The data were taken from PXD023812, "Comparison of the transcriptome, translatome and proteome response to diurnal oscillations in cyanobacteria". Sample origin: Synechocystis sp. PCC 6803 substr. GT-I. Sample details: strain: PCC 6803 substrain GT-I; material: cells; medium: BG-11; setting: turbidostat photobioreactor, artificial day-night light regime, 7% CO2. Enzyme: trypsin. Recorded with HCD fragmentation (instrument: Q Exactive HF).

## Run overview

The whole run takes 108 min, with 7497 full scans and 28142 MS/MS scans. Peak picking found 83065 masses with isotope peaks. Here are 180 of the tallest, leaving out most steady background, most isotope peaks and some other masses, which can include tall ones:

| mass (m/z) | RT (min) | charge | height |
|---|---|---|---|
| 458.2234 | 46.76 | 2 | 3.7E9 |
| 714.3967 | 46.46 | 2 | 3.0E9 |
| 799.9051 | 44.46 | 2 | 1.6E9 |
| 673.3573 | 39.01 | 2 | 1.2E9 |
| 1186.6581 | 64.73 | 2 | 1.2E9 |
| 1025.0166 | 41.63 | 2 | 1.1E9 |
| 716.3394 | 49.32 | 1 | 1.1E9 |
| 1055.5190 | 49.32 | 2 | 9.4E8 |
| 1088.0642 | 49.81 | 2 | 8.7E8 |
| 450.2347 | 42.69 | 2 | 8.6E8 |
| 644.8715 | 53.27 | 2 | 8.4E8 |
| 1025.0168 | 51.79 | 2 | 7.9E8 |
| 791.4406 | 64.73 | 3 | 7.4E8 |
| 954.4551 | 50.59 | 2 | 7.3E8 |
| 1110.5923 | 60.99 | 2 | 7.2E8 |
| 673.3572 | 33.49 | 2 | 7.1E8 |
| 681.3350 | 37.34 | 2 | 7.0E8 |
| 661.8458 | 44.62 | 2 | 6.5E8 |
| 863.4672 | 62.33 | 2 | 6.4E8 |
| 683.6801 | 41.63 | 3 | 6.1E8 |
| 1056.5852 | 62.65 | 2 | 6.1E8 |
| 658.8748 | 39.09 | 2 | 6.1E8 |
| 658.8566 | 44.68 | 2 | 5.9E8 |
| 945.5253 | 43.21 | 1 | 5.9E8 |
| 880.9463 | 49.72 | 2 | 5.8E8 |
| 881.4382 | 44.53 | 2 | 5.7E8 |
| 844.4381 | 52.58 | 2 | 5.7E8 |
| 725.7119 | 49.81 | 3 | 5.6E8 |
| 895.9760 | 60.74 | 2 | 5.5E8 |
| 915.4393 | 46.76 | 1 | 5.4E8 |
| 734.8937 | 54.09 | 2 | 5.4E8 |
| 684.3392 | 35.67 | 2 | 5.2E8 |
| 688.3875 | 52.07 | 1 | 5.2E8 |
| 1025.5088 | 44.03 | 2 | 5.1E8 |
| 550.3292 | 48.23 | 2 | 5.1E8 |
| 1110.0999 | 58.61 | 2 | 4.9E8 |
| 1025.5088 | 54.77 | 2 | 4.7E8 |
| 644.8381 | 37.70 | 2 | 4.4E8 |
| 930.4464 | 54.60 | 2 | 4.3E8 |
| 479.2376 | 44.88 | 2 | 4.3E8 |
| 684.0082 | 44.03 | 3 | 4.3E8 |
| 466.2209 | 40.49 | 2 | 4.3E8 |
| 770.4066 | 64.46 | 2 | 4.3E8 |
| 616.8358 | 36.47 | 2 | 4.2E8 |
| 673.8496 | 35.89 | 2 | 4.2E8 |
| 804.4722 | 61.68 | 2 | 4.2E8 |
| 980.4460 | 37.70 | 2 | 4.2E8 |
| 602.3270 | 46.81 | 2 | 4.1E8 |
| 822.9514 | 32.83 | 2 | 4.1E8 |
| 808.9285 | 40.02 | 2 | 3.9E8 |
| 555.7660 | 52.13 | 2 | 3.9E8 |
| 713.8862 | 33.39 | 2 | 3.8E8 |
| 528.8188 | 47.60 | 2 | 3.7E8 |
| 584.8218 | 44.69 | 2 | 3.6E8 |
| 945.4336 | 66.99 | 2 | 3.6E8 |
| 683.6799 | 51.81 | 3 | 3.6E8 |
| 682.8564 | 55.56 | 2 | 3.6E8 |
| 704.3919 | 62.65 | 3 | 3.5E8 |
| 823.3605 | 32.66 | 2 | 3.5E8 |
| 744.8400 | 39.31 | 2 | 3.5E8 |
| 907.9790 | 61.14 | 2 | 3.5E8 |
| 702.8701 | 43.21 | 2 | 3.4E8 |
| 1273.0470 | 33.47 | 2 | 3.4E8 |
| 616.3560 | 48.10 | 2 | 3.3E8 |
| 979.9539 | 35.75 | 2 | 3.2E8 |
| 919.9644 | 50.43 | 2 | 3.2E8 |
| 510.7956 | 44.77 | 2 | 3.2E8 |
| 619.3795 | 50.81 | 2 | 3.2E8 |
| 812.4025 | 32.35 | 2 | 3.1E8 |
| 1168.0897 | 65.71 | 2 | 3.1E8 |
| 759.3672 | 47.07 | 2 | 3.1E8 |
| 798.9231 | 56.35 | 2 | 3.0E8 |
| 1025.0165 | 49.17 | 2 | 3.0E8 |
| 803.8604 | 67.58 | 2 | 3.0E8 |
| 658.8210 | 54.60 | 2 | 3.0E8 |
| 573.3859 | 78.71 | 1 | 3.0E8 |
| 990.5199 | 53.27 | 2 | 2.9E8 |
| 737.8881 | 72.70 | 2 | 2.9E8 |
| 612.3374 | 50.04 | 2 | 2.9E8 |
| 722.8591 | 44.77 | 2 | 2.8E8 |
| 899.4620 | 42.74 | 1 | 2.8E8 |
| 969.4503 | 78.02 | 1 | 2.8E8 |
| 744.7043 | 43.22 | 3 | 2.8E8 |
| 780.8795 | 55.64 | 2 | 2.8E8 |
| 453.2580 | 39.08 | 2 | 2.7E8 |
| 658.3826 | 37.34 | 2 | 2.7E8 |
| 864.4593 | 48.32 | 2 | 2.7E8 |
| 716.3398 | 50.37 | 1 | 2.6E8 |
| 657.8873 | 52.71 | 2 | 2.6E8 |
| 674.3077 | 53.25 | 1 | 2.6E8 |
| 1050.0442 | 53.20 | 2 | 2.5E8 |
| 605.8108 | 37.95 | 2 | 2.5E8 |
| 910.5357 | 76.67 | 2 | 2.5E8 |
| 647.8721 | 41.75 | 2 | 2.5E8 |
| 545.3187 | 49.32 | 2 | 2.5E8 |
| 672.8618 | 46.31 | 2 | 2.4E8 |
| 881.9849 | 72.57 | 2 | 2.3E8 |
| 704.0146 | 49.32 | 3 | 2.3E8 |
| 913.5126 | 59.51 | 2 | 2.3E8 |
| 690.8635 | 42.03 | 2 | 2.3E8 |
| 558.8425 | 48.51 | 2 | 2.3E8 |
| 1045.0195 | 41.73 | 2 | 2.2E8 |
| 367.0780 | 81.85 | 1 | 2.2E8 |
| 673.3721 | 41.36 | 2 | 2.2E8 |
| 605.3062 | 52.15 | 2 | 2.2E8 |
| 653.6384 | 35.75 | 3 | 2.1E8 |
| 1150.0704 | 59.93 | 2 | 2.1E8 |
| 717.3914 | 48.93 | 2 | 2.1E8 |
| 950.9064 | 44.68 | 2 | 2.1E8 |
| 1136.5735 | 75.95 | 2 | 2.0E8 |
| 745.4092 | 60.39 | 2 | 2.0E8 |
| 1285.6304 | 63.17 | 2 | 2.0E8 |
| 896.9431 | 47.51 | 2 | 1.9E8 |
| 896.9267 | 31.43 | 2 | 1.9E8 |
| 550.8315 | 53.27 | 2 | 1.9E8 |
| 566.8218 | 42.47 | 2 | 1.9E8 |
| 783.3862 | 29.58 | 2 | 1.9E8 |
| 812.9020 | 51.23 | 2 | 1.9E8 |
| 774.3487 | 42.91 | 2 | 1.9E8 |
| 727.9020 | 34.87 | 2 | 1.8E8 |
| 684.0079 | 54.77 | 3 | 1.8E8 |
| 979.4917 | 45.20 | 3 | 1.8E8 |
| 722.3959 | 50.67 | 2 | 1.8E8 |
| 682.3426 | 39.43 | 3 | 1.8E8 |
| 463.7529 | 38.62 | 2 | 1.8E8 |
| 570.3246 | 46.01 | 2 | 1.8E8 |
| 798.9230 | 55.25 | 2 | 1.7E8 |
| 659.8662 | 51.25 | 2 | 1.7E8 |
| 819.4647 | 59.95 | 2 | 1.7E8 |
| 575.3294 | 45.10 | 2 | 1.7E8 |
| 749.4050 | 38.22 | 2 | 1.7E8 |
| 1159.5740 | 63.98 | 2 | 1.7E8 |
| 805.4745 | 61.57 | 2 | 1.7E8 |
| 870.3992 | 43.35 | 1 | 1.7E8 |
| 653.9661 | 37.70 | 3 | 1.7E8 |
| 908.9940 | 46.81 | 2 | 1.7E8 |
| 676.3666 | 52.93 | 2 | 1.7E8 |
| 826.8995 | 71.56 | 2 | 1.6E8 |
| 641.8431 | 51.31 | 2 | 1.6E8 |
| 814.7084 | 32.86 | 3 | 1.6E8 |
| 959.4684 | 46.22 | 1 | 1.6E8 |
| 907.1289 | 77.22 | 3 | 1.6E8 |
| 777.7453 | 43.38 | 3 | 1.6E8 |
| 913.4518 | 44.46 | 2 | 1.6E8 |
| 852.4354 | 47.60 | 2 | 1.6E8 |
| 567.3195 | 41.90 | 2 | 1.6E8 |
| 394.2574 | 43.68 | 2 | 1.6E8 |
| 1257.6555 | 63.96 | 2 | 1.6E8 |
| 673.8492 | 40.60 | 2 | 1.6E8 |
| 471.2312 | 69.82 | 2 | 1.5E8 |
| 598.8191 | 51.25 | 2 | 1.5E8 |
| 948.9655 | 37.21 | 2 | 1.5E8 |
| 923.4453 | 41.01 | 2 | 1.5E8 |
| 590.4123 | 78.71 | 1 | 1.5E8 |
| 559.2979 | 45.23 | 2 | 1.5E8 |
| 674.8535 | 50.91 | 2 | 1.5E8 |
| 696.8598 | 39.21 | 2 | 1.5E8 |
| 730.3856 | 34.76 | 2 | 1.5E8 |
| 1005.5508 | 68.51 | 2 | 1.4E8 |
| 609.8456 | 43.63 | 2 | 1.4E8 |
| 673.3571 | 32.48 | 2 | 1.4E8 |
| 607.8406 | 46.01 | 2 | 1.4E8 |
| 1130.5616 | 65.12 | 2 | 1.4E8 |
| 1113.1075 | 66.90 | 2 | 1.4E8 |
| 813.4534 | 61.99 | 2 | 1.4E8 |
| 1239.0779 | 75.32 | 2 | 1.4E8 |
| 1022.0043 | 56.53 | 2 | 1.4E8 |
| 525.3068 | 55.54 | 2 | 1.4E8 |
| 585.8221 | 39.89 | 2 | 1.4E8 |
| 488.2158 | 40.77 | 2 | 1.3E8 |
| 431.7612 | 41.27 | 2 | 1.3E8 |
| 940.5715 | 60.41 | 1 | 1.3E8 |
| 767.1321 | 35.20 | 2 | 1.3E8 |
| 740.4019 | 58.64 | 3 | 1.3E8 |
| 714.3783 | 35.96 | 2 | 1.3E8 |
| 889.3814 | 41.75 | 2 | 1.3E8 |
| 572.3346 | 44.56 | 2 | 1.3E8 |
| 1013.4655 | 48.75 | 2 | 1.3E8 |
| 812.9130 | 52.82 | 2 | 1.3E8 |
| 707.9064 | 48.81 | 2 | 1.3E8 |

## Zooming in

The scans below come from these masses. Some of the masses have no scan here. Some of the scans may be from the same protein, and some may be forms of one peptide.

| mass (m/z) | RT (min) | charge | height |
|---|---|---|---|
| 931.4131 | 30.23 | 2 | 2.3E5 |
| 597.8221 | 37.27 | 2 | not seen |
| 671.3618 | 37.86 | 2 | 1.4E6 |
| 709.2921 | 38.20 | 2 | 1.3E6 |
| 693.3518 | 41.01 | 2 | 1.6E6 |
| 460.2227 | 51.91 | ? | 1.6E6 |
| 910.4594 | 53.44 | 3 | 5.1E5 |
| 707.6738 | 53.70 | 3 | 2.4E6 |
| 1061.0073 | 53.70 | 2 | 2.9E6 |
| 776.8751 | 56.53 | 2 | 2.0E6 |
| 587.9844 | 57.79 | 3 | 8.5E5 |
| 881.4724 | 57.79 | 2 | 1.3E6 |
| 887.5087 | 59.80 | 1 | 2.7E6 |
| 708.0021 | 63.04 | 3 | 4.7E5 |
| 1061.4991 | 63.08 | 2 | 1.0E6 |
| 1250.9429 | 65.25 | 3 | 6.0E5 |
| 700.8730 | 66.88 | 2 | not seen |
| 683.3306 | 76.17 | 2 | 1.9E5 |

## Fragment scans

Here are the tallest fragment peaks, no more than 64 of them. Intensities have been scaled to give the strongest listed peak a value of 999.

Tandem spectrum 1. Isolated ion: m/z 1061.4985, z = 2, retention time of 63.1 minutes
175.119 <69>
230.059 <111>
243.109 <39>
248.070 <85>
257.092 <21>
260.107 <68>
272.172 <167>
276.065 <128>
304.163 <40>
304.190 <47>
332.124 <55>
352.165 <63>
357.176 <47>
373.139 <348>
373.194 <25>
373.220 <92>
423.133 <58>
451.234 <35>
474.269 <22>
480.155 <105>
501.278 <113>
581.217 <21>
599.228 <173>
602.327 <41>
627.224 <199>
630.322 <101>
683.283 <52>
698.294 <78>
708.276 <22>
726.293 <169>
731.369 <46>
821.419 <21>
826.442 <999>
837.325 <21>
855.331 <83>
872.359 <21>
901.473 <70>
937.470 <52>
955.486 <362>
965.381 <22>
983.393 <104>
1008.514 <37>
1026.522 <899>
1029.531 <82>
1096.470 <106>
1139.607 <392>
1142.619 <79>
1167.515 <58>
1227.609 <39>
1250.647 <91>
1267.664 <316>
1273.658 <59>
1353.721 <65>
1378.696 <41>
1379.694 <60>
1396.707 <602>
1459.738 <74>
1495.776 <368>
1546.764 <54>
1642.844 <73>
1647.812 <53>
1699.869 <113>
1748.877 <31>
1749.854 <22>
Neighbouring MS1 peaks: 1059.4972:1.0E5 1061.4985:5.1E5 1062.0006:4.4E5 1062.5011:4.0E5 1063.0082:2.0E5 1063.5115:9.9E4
Candidate: N(deam)C(cam)FGFVEQIAEPVEQTPR
Confidence: very strong, 99%
Source protein: Sll0518 protein (sll0518, Q55466)
Ion assignments:
175.119	y1
248.070	a2
272.172	y2
276.065	b2
304.163	int(GFV)
352.165	int(FGF)
357.176	int(VEQ)
373.220	y3
423.133	b3
451.234	int(FGFV)
480.155	b4
501.278	y4
599.228	a5
627.224	b5
630.322	y5
698.294	a6
708.276	b6-H2O
726.293	b6
826.442	y7
837.325	b7-H2O
855.331	b7
937.470	y8-H2O
955.486	y8
965.381	b8-H2O
983.393	b8
1008.514	y9-H2O
1026.522	y9
1096.470	b9
1139.607	y10
1167.515	b10
1250.647	y11-NH3
1267.664	y11
1378.696	y12-H2O
1379.694	y12-H2O isotope
1396.707	y12
1495.776	y13
1642.844	y14
1699.869	y15

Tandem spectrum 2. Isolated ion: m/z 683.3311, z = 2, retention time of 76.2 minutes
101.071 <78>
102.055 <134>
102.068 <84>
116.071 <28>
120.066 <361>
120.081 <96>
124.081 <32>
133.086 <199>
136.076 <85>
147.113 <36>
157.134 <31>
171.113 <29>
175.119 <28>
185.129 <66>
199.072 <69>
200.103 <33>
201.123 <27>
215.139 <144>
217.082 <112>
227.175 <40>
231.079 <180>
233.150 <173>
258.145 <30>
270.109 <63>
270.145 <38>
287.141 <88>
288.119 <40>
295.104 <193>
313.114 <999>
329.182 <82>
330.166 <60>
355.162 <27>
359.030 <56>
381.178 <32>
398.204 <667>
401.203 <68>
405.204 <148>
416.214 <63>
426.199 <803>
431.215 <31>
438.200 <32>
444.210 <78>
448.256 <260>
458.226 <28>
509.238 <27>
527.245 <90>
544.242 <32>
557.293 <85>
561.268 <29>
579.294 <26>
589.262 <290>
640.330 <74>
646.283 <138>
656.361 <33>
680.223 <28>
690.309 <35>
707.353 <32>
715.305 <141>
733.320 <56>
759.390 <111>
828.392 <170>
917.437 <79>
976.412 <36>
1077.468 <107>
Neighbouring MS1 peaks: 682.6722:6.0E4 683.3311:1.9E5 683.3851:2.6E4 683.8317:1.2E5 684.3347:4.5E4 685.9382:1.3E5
Candidate: (pyro)-QSNLYGSLASELT
Confidence: very strong, 99%
Source protein: Sll1640 protein (sll1640, P73046)
Ion assignments:
101.071	immonium Q
102.055	y1-H2O
120.066	y1
136.076	immonium Y
157.134	int(LA-CO)
185.129	int(LA)
199.072	b2
201.123	int(SL)
215.139	y2-H2O
217.082	int(SE)
233.150	y2
258.145	int(GSL)
270.109	int(ASE-H2O)
288.119	int(ASE)
295.104	b3-H2O
313.114	b3
329.182	int(GSLA)
330.166	int(SEL)
398.204	a4
401.203	int(LASE)
426.199	b4
431.215	y4-H2O
561.268	a5
589.262	b5
646.283	b6
715.305	b7-H2O
733.320	b7
759.390	y8-H2O
828.392	b8-H2O
917.437	b9

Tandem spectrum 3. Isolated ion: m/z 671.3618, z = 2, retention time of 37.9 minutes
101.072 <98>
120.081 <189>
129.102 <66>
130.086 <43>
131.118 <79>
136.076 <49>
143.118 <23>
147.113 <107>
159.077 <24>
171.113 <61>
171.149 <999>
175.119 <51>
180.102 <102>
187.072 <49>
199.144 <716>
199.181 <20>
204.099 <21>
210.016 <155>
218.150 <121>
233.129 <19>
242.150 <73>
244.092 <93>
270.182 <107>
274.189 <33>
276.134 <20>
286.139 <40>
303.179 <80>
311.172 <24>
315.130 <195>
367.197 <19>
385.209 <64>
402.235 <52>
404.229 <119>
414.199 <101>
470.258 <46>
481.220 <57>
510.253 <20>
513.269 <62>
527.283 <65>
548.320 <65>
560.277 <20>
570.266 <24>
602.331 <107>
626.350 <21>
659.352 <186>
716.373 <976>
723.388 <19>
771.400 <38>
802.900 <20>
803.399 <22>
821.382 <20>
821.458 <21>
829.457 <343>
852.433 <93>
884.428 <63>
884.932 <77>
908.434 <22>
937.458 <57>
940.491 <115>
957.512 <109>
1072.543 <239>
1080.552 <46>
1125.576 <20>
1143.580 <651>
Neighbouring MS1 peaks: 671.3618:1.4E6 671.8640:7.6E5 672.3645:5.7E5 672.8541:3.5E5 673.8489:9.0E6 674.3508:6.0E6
Candidate: VVADQIGGPTWAK
Confidence: very strong, 99%
Source protein: dTDP-4-dehydrorhamnose reductase (rfbD, P72621)
Ion assignments:
101.072	immonium Q
129.102	y1-H2O
130.086	y1-NH3
143.118	int(VA-CO)
147.113	y1
159.077	int(AD-CO)
171.113	int(VA)
171.149	a2
187.072	int(AD)
199.144	b2
218.150	y2
242.150	int(QI)
244.092	int(DQ)
270.182	b3
286.139	int(VAD)
315.130	int(ADQ)
367.197	b4-H2O
385.209	b4
404.229	y3
414.199	int(VADQ)
470.258	y9-H2O++
513.269	b5
602.331	y5
626.350	b6
659.352	y6
716.373	y7
829.457	y8
940.491	y9-NH3
957.512	y9
1072.543	y10
1125.576	y11-H2O
1143.580	y11

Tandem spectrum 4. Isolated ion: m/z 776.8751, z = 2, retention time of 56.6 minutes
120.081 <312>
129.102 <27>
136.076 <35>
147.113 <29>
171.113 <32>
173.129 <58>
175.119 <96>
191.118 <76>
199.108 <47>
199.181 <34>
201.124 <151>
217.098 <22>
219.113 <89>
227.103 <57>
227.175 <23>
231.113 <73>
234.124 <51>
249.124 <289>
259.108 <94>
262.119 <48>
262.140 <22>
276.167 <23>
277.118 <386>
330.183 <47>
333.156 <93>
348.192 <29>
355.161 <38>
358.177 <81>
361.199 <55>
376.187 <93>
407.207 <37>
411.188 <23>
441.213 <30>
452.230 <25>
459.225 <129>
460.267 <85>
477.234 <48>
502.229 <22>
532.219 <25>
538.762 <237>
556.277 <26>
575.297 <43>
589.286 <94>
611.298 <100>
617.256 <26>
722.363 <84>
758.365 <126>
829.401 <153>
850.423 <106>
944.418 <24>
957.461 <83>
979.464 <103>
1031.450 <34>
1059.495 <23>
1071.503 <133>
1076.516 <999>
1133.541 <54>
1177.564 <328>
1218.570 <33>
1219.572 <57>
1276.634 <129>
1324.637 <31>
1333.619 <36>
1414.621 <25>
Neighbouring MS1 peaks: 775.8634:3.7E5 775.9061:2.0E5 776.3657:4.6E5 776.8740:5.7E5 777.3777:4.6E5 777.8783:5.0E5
Candidate: EFVTPEQFDVWR
Confidence: very strong, 99%
Source protein: Lipoyl synthase 1 (lipA1, P72980)
Ion assignments:
120.081	immonium F
171.113	int(TP-CO)
173.129	int(VT-CO)
175.119	y1
199.108	int(TP)
201.124	int(VT)
227.103	int(PE)
249.124	a2
259.108	b2-H2O
277.118	b2
348.192	a3
355.161	int(PEQ)
358.177	b3-H2O
361.199	y2
376.187	b3
459.225	b4-H2O
460.267	y3
477.234	b4
502.229	int(PEQF)
538.762	y8++
556.277	b5-H2O
575.297	y4
589.286	y9++
617.256	int(PEQFD)
722.363	y5
850.423	y6
979.464	y7
1059.495	y8-NH3
1076.516	y8
1177.564	y9
1276.634	y10
Likely interfering peptide: FANFNQAFGFMTR, charge 2, m/z 775.86; its peaks: b2 219.113, y2 276.167, b3 333.156, y3 407.207, y5 611.298, y6 758.365, y7 829.401, y8 957.461, y9 1071.503, y10 1218.570

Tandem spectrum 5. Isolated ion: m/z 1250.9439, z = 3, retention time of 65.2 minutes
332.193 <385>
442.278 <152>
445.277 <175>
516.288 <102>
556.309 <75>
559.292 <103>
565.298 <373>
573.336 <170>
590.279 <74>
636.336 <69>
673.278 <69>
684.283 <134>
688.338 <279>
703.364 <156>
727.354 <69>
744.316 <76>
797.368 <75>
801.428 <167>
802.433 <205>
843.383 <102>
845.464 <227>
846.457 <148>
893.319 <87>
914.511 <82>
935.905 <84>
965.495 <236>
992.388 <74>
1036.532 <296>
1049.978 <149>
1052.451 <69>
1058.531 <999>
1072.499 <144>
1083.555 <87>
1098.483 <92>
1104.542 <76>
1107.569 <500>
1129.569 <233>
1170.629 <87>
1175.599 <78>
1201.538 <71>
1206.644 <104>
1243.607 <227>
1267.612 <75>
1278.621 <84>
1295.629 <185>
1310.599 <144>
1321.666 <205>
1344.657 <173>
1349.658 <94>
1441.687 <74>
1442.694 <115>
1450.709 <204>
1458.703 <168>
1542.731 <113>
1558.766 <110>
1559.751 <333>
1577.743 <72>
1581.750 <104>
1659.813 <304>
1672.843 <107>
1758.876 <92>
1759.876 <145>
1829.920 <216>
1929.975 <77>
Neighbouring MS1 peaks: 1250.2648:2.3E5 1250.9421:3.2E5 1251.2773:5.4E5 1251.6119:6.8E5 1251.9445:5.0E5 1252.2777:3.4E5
Candidate: MIASGVTGIDFWAINTDSQALTNTNAPDC(cam)IQIGQK
Confidence: strong, 90%
Source protein: Cell division protein FtsZ (ftsZ, P73456)
Ion assignments:
332.193	y3
445.277	y4
556.309	y5-NH3
559.292	b6
573.336	y5
846.457	y7
1058.531	y9
1129.569	y10
1243.607	y11
1278.621	b12
1321.666	a13
1344.657	y12
1349.658	b13
1441.687	y13-NH3
1442.694	y13-NH3 isotope
1458.703	y13
1542.731	y14-NH3
1558.766	b15-H2O
1559.751	y14
1659.813	b16-H2O
1672.843	y15

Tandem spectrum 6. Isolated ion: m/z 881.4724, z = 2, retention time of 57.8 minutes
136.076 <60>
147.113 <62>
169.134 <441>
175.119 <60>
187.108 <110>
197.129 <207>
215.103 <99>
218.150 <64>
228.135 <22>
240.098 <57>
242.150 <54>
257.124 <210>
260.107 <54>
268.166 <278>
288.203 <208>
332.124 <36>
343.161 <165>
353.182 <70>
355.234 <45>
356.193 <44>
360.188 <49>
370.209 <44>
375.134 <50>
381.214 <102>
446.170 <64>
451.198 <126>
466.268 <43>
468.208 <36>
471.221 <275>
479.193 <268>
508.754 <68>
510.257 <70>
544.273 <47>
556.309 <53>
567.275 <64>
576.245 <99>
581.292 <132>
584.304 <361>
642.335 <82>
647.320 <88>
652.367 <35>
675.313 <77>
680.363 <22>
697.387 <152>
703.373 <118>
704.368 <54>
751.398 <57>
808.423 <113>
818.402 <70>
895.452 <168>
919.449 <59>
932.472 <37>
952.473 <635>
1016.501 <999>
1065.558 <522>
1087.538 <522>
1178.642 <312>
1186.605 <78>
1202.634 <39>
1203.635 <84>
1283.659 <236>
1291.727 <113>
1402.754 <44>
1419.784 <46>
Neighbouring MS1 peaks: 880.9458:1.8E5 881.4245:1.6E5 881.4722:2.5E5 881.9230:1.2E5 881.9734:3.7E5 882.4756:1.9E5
Candidate: DVQQLILGSGGIAEYAK
Confidence: very strong, 99%
Source protein: Uncharacterized oxidoreductase slr0229 (slr0229, Q55702)
Ion assignments:
136.076	immonium Y
147.113	y1
187.108	a2
215.103	b2
218.150	y2
228.135	int(VQ)
242.150	int(QL)
257.124	int(QQ)
343.161	b3
355.234	int(QLI)
356.193	int(VQQ)
370.209	int(QQL)
381.214	y3
471.221	b4
510.257	y4
556.309	a5
567.275	b5-NH3
581.292	y5
584.304	b5
680.363	b6-NH3
697.387	b6
751.398	y7
808.423	y8
895.452	y9
952.473	y10
1065.558	y11
1178.642	y12
1291.727	y13
1402.754	y14-NH3
1419.784	y14

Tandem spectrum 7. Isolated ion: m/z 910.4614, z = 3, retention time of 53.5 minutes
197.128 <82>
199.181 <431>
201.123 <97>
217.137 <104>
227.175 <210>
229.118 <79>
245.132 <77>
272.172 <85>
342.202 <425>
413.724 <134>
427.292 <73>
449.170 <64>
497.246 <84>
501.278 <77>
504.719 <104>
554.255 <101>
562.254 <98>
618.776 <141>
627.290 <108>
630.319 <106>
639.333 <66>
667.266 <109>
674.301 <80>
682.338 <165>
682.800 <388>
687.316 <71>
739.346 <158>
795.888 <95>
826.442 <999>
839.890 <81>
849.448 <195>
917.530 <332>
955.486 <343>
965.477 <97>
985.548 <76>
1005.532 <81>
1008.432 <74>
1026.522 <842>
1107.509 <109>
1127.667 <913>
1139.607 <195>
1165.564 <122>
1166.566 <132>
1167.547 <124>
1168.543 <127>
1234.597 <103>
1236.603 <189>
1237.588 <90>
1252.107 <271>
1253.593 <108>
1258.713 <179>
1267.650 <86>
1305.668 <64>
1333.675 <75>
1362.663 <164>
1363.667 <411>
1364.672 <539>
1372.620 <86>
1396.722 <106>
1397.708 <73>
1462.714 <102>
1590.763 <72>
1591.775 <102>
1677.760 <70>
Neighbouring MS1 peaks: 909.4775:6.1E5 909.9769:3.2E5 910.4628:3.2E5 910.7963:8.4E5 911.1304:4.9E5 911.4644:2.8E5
Against scan 1, the neutral mass is about 607.38 Da heavier. The peaks in common include scan 1's y2, y4, y5, y7, y8, y9 and y10. Moved by the same mass: that scan's b5 to 1234.597 (b10 here), b6 to 1333.675 (b11 here), b7 to 1462.714 (b12 here), b8 to 1590.763 (b13 here).
Candidate: LIPQRN(deam)C(cam)FGFVEQIAEPVEQTPR
Confidence: moderate, 80%
Other candidates: LIPQ(deam)RNC(cam)FGFVEQIAEPVEQTPR (very weak, 15%)
Source protein: Sll0518 protein (sll0518, Q55466)
Ion assignments, assuming the first:
199.181	a2
227.175	b2
272.172	y2
413.724	y7++
497.246	int(PQRN(deam))
501.278	y4
630.319	y5
795.888	b13++
826.442	y7
955.486	y8
1026.522	y9
1139.607	y10
1234.597	b10
1252.107	y21++
1333.675	b11
1462.714	b12
1590.763	b13
1591.775	b13 isotope

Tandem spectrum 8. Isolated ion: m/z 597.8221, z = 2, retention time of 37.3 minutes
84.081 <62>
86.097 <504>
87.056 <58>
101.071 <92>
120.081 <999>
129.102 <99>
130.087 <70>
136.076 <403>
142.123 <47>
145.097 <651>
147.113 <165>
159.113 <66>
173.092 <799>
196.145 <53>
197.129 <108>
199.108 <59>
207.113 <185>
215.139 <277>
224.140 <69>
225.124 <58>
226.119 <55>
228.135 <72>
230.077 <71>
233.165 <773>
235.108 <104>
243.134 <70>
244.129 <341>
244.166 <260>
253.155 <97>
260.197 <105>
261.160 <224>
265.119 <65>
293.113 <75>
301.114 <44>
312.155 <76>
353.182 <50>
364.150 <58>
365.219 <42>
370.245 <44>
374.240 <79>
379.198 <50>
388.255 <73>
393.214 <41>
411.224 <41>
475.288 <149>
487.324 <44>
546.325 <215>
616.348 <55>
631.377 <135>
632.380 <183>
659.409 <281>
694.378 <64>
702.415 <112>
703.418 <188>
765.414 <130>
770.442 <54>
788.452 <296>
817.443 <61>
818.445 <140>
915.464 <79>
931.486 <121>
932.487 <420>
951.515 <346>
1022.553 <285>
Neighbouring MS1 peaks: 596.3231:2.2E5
Candidate: TAAYELATNLK
Confidence: very strong, 99%
Source protein: Uncharacterized oxidoreductase slr0229 (slr0229, Q55702)
Ion assignments:
84.081	immonium K-NH3
86.097	immonium L/I
87.056	immonium N
129.102	y1-H2O
130.087	y1-NH3
136.076	immonium Y
145.097	a2
147.113	y1
173.092	b2
207.113	int(AY-CO)
215.139	int(EL-CO)
225.124	int(EL-H2O)
226.119	b3-H2O
228.135	int(NL)
235.108	int(AY)
243.134	int(EL)
244.129	b3
260.197	y2
265.119	int(YE-CO)
293.113	int(YE)
364.150	int(AYE)
374.240	y3
475.288	y4
546.325	y5
659.409	y6
770.442	y7-H2O
788.452	y7
951.515	y8
1022.553	y9
Likely interfering peptide: FLNDAGSVQLK, charge 2, m/z 596.32; its peaks: b2 261.160, y3 388.255, y4 487.324, y6 631.377, y7 702.415, y8 817.443, y9 931.486

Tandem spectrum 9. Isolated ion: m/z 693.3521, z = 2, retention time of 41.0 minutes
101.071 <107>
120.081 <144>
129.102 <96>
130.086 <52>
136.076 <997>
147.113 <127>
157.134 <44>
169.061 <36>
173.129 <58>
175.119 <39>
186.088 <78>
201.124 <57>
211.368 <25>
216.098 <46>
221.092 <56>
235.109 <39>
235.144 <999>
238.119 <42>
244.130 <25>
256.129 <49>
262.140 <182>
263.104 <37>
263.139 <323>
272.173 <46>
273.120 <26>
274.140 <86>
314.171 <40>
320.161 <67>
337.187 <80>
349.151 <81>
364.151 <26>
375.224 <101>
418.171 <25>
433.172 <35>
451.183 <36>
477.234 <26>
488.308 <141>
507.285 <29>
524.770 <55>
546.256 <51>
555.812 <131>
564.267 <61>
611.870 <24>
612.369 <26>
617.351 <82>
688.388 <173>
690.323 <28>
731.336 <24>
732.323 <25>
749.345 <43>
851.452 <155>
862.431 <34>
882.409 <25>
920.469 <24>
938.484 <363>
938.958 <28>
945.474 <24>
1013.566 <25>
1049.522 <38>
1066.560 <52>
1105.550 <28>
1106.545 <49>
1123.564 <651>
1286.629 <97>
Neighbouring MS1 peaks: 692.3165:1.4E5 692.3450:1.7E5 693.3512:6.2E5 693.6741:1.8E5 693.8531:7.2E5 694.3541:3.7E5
Candidate: VYGQSYAELIDK
Confidence: very strong, 99%
Source protein: D-alanyl-D-alanine carboxypeptidase (slr1924, P74474)
Ion assignments:
101.071	immonium Q
129.102	y1-H2O
130.086	y1-NH3
136.076	immonium Y
147.113	y1
186.088	int(GQ)
216.098	int(QS)
221.092	int(YG)
235.109	int(YA)
235.144	a2
244.130	y2-H2O
262.140	y2
263.139	b2
273.120	int(GQS)
314.171	int(AEL)
320.161	b3
349.151	int(YGQ)
364.151	int(YAE)
375.224	y3
451.183	int(SYAE)
477.234	int(YAEL)
488.308	y4
524.770	y9-H2O++
617.351	y5
688.388	y6
851.452	y7
920.469	y8-H2O
938.484	y8
1049.522	y9-NH3
1105.550	y10-H2O
1106.545	b10-H2O
1123.564	y10
1286.629	y11

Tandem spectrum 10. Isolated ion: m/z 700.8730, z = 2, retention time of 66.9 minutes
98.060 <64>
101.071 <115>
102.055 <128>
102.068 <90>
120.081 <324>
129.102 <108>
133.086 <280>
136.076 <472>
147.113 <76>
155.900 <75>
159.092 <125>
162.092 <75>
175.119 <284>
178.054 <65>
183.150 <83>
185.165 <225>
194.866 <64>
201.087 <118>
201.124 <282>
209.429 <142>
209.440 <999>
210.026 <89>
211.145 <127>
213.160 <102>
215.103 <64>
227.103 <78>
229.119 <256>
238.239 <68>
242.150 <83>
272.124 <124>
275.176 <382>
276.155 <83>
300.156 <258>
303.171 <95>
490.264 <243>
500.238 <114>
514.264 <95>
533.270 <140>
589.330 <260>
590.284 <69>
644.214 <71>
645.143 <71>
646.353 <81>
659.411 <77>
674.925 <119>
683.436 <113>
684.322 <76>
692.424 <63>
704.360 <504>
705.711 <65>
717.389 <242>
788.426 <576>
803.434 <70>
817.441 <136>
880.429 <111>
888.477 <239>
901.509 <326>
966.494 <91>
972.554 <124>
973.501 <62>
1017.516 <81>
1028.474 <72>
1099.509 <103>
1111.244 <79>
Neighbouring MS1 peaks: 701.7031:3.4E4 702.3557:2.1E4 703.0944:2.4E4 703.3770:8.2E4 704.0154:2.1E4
Candidate: DLAEAIAALTEQR
Confidence: very strong, 99%
Source protein: dTDP-4-dehydrorhamnose reductase (rfbD, P72621)
Ion assignments:
101.071	immonium Q
102.055	immonium E
175.119	y1
201.124	a2
229.119	b2
272.124	int(AEA)
300.156	b3
500.238	b5
533.270	y4
646.353	y5
717.389	y6
788.426	y7
901.509	y8
972.554	y9
Likely interfering peptide: VLLQEFDQLEALDVSLDR, charge 3, m/z 701.70; its peaks: b2 213.160, y4 490.264, y5 589.330, y6 704.360, y7 817.441, y8 888.477, b8 973.501

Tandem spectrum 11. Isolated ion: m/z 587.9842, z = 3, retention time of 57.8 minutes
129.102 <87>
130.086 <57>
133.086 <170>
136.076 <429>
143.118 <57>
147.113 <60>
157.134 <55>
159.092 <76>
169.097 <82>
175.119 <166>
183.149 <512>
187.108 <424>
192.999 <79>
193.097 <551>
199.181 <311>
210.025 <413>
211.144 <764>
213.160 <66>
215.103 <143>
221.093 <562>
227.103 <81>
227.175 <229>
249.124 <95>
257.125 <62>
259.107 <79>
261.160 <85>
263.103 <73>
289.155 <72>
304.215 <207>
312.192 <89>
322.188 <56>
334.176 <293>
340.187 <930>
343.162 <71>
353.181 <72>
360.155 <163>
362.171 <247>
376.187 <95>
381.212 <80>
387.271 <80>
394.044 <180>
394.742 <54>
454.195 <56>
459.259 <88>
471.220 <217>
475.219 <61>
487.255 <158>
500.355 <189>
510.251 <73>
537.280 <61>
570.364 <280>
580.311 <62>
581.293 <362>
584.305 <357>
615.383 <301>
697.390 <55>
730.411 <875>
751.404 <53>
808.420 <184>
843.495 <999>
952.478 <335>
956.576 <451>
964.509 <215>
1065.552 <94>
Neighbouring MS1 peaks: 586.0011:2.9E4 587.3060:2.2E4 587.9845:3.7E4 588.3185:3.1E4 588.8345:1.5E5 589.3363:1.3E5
The same neutral mass as scan 6, in a different charge state and at about the same time. Shared peaks include scan 6's y1, y3, y4, y5, y7, y8, y10 and y11.
Candidate: DVQQLILGSGGIAEYAK
Confidence: very strong, 99%
Source protein: Uncharacterized oxidoreductase slr0229 (slr0229, Q55702)
Ion assignments:
129.102	y1-H2O
130.086	y1-NH3
136.076	immonium Y
147.113	y1
187.108	a2
215.103	b2
343.162	b3
381.212	y3
454.195	b4-NH3
471.220	b4
510.251	y4
581.293	y5
584.305	b5
697.390	b6
751.404	y7
808.420	y8
952.478	y10
1065.552	y11

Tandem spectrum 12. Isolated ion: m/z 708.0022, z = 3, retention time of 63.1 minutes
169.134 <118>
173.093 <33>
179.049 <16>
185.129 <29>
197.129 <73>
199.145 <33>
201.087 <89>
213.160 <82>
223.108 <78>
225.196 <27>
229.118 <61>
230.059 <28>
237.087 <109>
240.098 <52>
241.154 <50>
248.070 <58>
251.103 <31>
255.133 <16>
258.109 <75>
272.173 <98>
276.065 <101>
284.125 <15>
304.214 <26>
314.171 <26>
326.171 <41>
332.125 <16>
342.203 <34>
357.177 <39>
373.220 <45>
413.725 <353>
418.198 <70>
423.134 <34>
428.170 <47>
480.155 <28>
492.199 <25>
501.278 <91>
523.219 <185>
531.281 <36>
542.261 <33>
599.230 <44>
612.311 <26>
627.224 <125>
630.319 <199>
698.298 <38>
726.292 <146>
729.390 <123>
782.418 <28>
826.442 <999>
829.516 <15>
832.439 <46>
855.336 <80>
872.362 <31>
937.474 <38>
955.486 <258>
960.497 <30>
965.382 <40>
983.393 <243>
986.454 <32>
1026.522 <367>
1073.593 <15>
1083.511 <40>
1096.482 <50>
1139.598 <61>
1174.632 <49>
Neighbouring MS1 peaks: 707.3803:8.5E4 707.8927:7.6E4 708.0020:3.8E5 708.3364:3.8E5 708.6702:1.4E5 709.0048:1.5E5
Same neutral mass as scan 1, at another charge and at about the same time. Shared peaks include that scan's y2, y3, y4, y5, y7, y8, y9 and y10.
Candidate: N(deam)C(cam)FGFVEQIAEPVEQTPR
Confidence: very strong, 99%
Source protein: Sll0518 protein (sll0518, Q55466)
Ion assignments:
169.134	int(PV-CO)
173.093	int(AE-CO)
185.129	int(IA)
197.129	int(PV)
201.087	int(AE)
229.118	int(VE)
240.098	int(EQ-H2O)
248.070	a2
258.109	int(EQ)
272.173	y2
276.065	b2
314.171	int(IAE)
326.171	int(EPV)
357.177	int(VEQ)
373.220	y3
413.725	y7++
423.134	b3
480.155	b4
501.278	y4
599.230	a5
612.311	y5-H2O
627.224	b5
630.319	y5
698.298	a6
726.292	b6
729.390	y6
826.442	y7
855.336	b7
937.474	y8-H2O
955.486	y8
965.382	b8-H2O
983.393	b8
1026.522	y9
1096.482	b9
1139.598	y10

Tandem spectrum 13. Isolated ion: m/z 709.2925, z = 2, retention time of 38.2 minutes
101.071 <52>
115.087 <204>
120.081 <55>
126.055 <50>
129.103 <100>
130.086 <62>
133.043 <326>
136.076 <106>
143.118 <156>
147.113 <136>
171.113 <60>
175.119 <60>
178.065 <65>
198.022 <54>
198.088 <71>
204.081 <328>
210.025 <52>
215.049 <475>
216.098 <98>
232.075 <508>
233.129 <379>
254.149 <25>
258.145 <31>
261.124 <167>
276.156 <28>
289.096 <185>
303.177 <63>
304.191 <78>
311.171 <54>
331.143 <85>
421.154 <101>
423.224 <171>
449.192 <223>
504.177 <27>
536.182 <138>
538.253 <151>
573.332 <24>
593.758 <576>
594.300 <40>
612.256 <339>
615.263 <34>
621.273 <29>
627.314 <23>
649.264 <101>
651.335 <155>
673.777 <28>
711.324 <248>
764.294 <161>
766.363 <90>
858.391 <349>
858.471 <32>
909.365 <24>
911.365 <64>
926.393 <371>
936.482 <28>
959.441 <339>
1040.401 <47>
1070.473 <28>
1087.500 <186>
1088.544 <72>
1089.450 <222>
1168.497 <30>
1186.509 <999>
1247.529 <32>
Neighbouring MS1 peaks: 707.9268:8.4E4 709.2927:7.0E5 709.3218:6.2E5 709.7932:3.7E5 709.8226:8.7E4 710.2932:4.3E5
Candidate: AC(cam)PYC(cam)DIDFEK
Confidence: very strong, 99%
Source protein: Lipoyl synthase 1 (lipA1, P72980)
Ion assignments:
120.081	immonium F
129.103	y1-H2O
130.086	y1-NH3
133.043	immonium C(cam)
136.076	immonium Y
147.113	y1
204.081	a2
232.075	b2
233.129	int(PY-CO)
258.145	y2-H2O
261.124	int(PY)
276.156	y2
421.154	int(C(cam)PY)
423.224	y3
504.177	int(C(cam)DID)
536.182	int(PYC(cam)D)
538.253	y4
593.758	y9++
649.264	int(PYC(cam)DI)
651.335	y5
673.777	y10++
764.294	int(PYC(cam)DID)
766.363	y6
909.365	y7-NH3
926.393	y7
1089.450	y8
1168.497	y9-H2O
1186.509	y9

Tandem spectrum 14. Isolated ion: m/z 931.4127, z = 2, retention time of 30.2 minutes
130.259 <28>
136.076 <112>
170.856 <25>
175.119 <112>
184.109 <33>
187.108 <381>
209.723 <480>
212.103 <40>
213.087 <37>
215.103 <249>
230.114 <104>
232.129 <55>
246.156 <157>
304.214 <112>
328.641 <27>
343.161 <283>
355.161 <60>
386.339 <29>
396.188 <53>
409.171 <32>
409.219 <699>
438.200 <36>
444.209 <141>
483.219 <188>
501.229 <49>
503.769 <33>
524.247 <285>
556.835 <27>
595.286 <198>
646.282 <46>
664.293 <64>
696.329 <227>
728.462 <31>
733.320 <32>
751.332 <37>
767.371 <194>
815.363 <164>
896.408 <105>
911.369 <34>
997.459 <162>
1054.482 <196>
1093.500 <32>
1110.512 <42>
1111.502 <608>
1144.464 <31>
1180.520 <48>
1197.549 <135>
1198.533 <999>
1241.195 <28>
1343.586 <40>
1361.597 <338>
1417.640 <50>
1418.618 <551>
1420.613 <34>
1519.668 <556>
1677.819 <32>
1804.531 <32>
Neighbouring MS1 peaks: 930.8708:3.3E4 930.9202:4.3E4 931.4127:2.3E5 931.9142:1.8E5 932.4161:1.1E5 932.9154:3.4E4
Candidate: DVQTGYSGGTEATAN(deam)YAR
Confidence: very strong, 99%
Source protein: Peptide methionine sulfoxide reductase MsrA 2 (msrA2, P72800)
Ion assignments:
136.076	immonium Y
175.119	y1
187.108	a2
212.103	int(QT-H2O)
215.103	b2
230.114	int(QT)
246.156	y2
343.161	b3
409.171	int(TGYS)
409.219	y3
444.209	b4
483.219	b5-H2O
501.229	b5
524.247	y4
595.286	y5
646.282	b6-H2O
664.293	b6
696.329	y6
733.320	b7-H2O
751.332	b7
767.371	y7
815.363	y16-H2O++
896.408	y8
997.459	y9
1054.482	y10
1093.500	y11-H2O
1111.502	y11
1180.520	y12-H2O
1198.533	y12
1343.586	y13-H2O
1361.597	y13
1418.618	y14
1519.668	y15

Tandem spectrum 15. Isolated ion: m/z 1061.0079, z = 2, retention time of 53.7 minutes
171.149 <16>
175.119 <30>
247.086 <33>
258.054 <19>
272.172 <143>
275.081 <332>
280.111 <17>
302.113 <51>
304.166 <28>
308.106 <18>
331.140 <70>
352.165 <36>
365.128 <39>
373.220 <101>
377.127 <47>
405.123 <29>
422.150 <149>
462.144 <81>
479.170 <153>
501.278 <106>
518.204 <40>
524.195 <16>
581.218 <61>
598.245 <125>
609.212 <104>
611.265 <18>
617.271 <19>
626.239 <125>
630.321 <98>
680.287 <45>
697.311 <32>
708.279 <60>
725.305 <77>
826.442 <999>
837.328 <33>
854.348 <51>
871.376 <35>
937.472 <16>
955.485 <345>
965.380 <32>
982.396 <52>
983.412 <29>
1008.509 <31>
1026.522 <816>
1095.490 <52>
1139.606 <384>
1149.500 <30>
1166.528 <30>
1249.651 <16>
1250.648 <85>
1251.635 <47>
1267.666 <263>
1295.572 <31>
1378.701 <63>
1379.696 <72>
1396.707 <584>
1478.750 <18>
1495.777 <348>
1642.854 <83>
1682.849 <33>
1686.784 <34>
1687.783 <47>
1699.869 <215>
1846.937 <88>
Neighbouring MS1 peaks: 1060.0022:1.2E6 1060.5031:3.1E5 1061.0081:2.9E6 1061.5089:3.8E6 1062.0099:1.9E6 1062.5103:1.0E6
Against scan 1, the neutral mass is about 0.98 Da lighter. The peaks in common include scan 1's y8, y9, y10, y11, y12, y13, y14 and y15. Moved by the same mass: scan 1's b2 to 275.081, b3 to 422.150, b4 to 479.170, b5 to 626.239, b6 to 725.305.
Candidate: NC(cam)FGFVEQIAEPVEQTPR
Confidence: very strong, 99%
Source protein: Sll0518 protein (sll0518, Q55466)
Ion assignments:
175.119	y1
247.086	a2
258.054	b2-NH3
272.172	y2
275.081	b2
280.111	int(C(cam)F-CO)
304.166	int(GFV)
308.106	int(C(cam)F)
352.165	int(FGF)
365.128	int(C(cam)FG)
373.220	y3
405.123	b3-NH3
422.150	b3
462.144	b4-NH3
479.170	b4
501.278	y4
598.245	a5
609.212	b5-NH3
626.239	b5
630.321	y5
697.311	a6
708.279	b6-NH3
725.305	b6
826.442	y7
837.328	b7-NH3
854.348	b7
937.472	y8-H2O
955.485	y8
965.380	b8-NH3
1008.509	y9-H2O
1026.522	y9
1095.490	b9
1139.606	y10
1149.500	b10-NH3
1166.528	b10
1249.651	y11-H2O
1250.648	y11-NH3
1267.666	y11
1295.572	b11
1378.701	y12-H2O
1379.696	y12-H2O isotope
1396.707	y12
1478.750	y13-NH3
1495.777	y13
1642.854	y14
1682.849	y15-NH3
1699.869	y15
1846.937	y16

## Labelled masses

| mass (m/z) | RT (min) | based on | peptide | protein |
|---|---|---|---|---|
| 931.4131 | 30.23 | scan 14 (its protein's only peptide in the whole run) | DVQTGYSGGTEATAN(deam)YAR | msrA2 (rests on one peptide) |
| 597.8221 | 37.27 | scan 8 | TAAYELATNLK | slr0229 |
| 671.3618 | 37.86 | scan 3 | VVADQIGGPTWAK | rfbD |
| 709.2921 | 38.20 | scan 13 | AC(cam)PYC(cam)DIDFEK | lipA1 |
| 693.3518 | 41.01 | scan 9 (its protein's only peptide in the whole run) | VYGQSYAELIDK | D-alanyl-D-alanine carboxypeptidase (P74474) (rests on one peptide) |
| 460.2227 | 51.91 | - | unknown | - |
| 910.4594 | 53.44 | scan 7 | LIPQRN(deam)C(cam)FGFVEQIAEPVEQTPR (site uncertain) | Sll0518 protein (Q55466) |
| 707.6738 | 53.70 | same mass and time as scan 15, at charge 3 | NC(cam)FGFVEQIAEPVEQTPR | Sll0518 protein (Q55466) |
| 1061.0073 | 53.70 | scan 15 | NC(cam)FGFVEQIAEPVEQTPR | Sll0518 protein (Q55466) |
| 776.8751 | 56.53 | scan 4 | EFVTPEQFDVWR | lipA1 |
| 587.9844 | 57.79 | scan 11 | DVQQLILGSGGIAEYAK | slr0229 |
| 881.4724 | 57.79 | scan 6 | DVQQLILGSGGIAEYAK | slr0229 |
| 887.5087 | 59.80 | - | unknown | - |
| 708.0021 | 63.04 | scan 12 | N(deam)C(cam)FGFVEQIAEPVEQTPR | Sll0518 protein (Q55466) |
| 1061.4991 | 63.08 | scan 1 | N(deam)C(cam)FGFVEQIAEPVEQTPR | Sll0518 protein (Q55466) |
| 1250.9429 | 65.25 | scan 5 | MIASGVTGIDFWAINTDSQALTNTNAPDC(cam)IQIGQK | ftsZ |
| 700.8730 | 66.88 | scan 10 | DLAEAIAALTEQR | rfbD |
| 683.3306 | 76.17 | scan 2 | (pyro)-QSNLYGSLASELT | Sll1640 protein (P73046) |

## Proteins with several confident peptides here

- Scans 1, 7, 12 and 15: 2 peptides of Sll0518 protein (sll0518, Q55466). These scans cover residues 231-253 of its 385 residues.
- Scans 3 and 10: 2 peptides of dTDP-4-dehydrorhamnose reductase (rfbD, P72621). These scans cover residues 164-189 of its 280 residues.
- Scans 4 and 13: 2 peptides of Lipoyl synthase 1 (lipA1, P72980). These scans cover residues 63-73 and 243-254 of its 289 residues.
- Scans 6, 8 and 11: 2 peptides of Uncharacterized oxidoreductase slr0229 (slr0229, Q55702). These scans cover residues 74-90 and 104-114 of its 290 residues.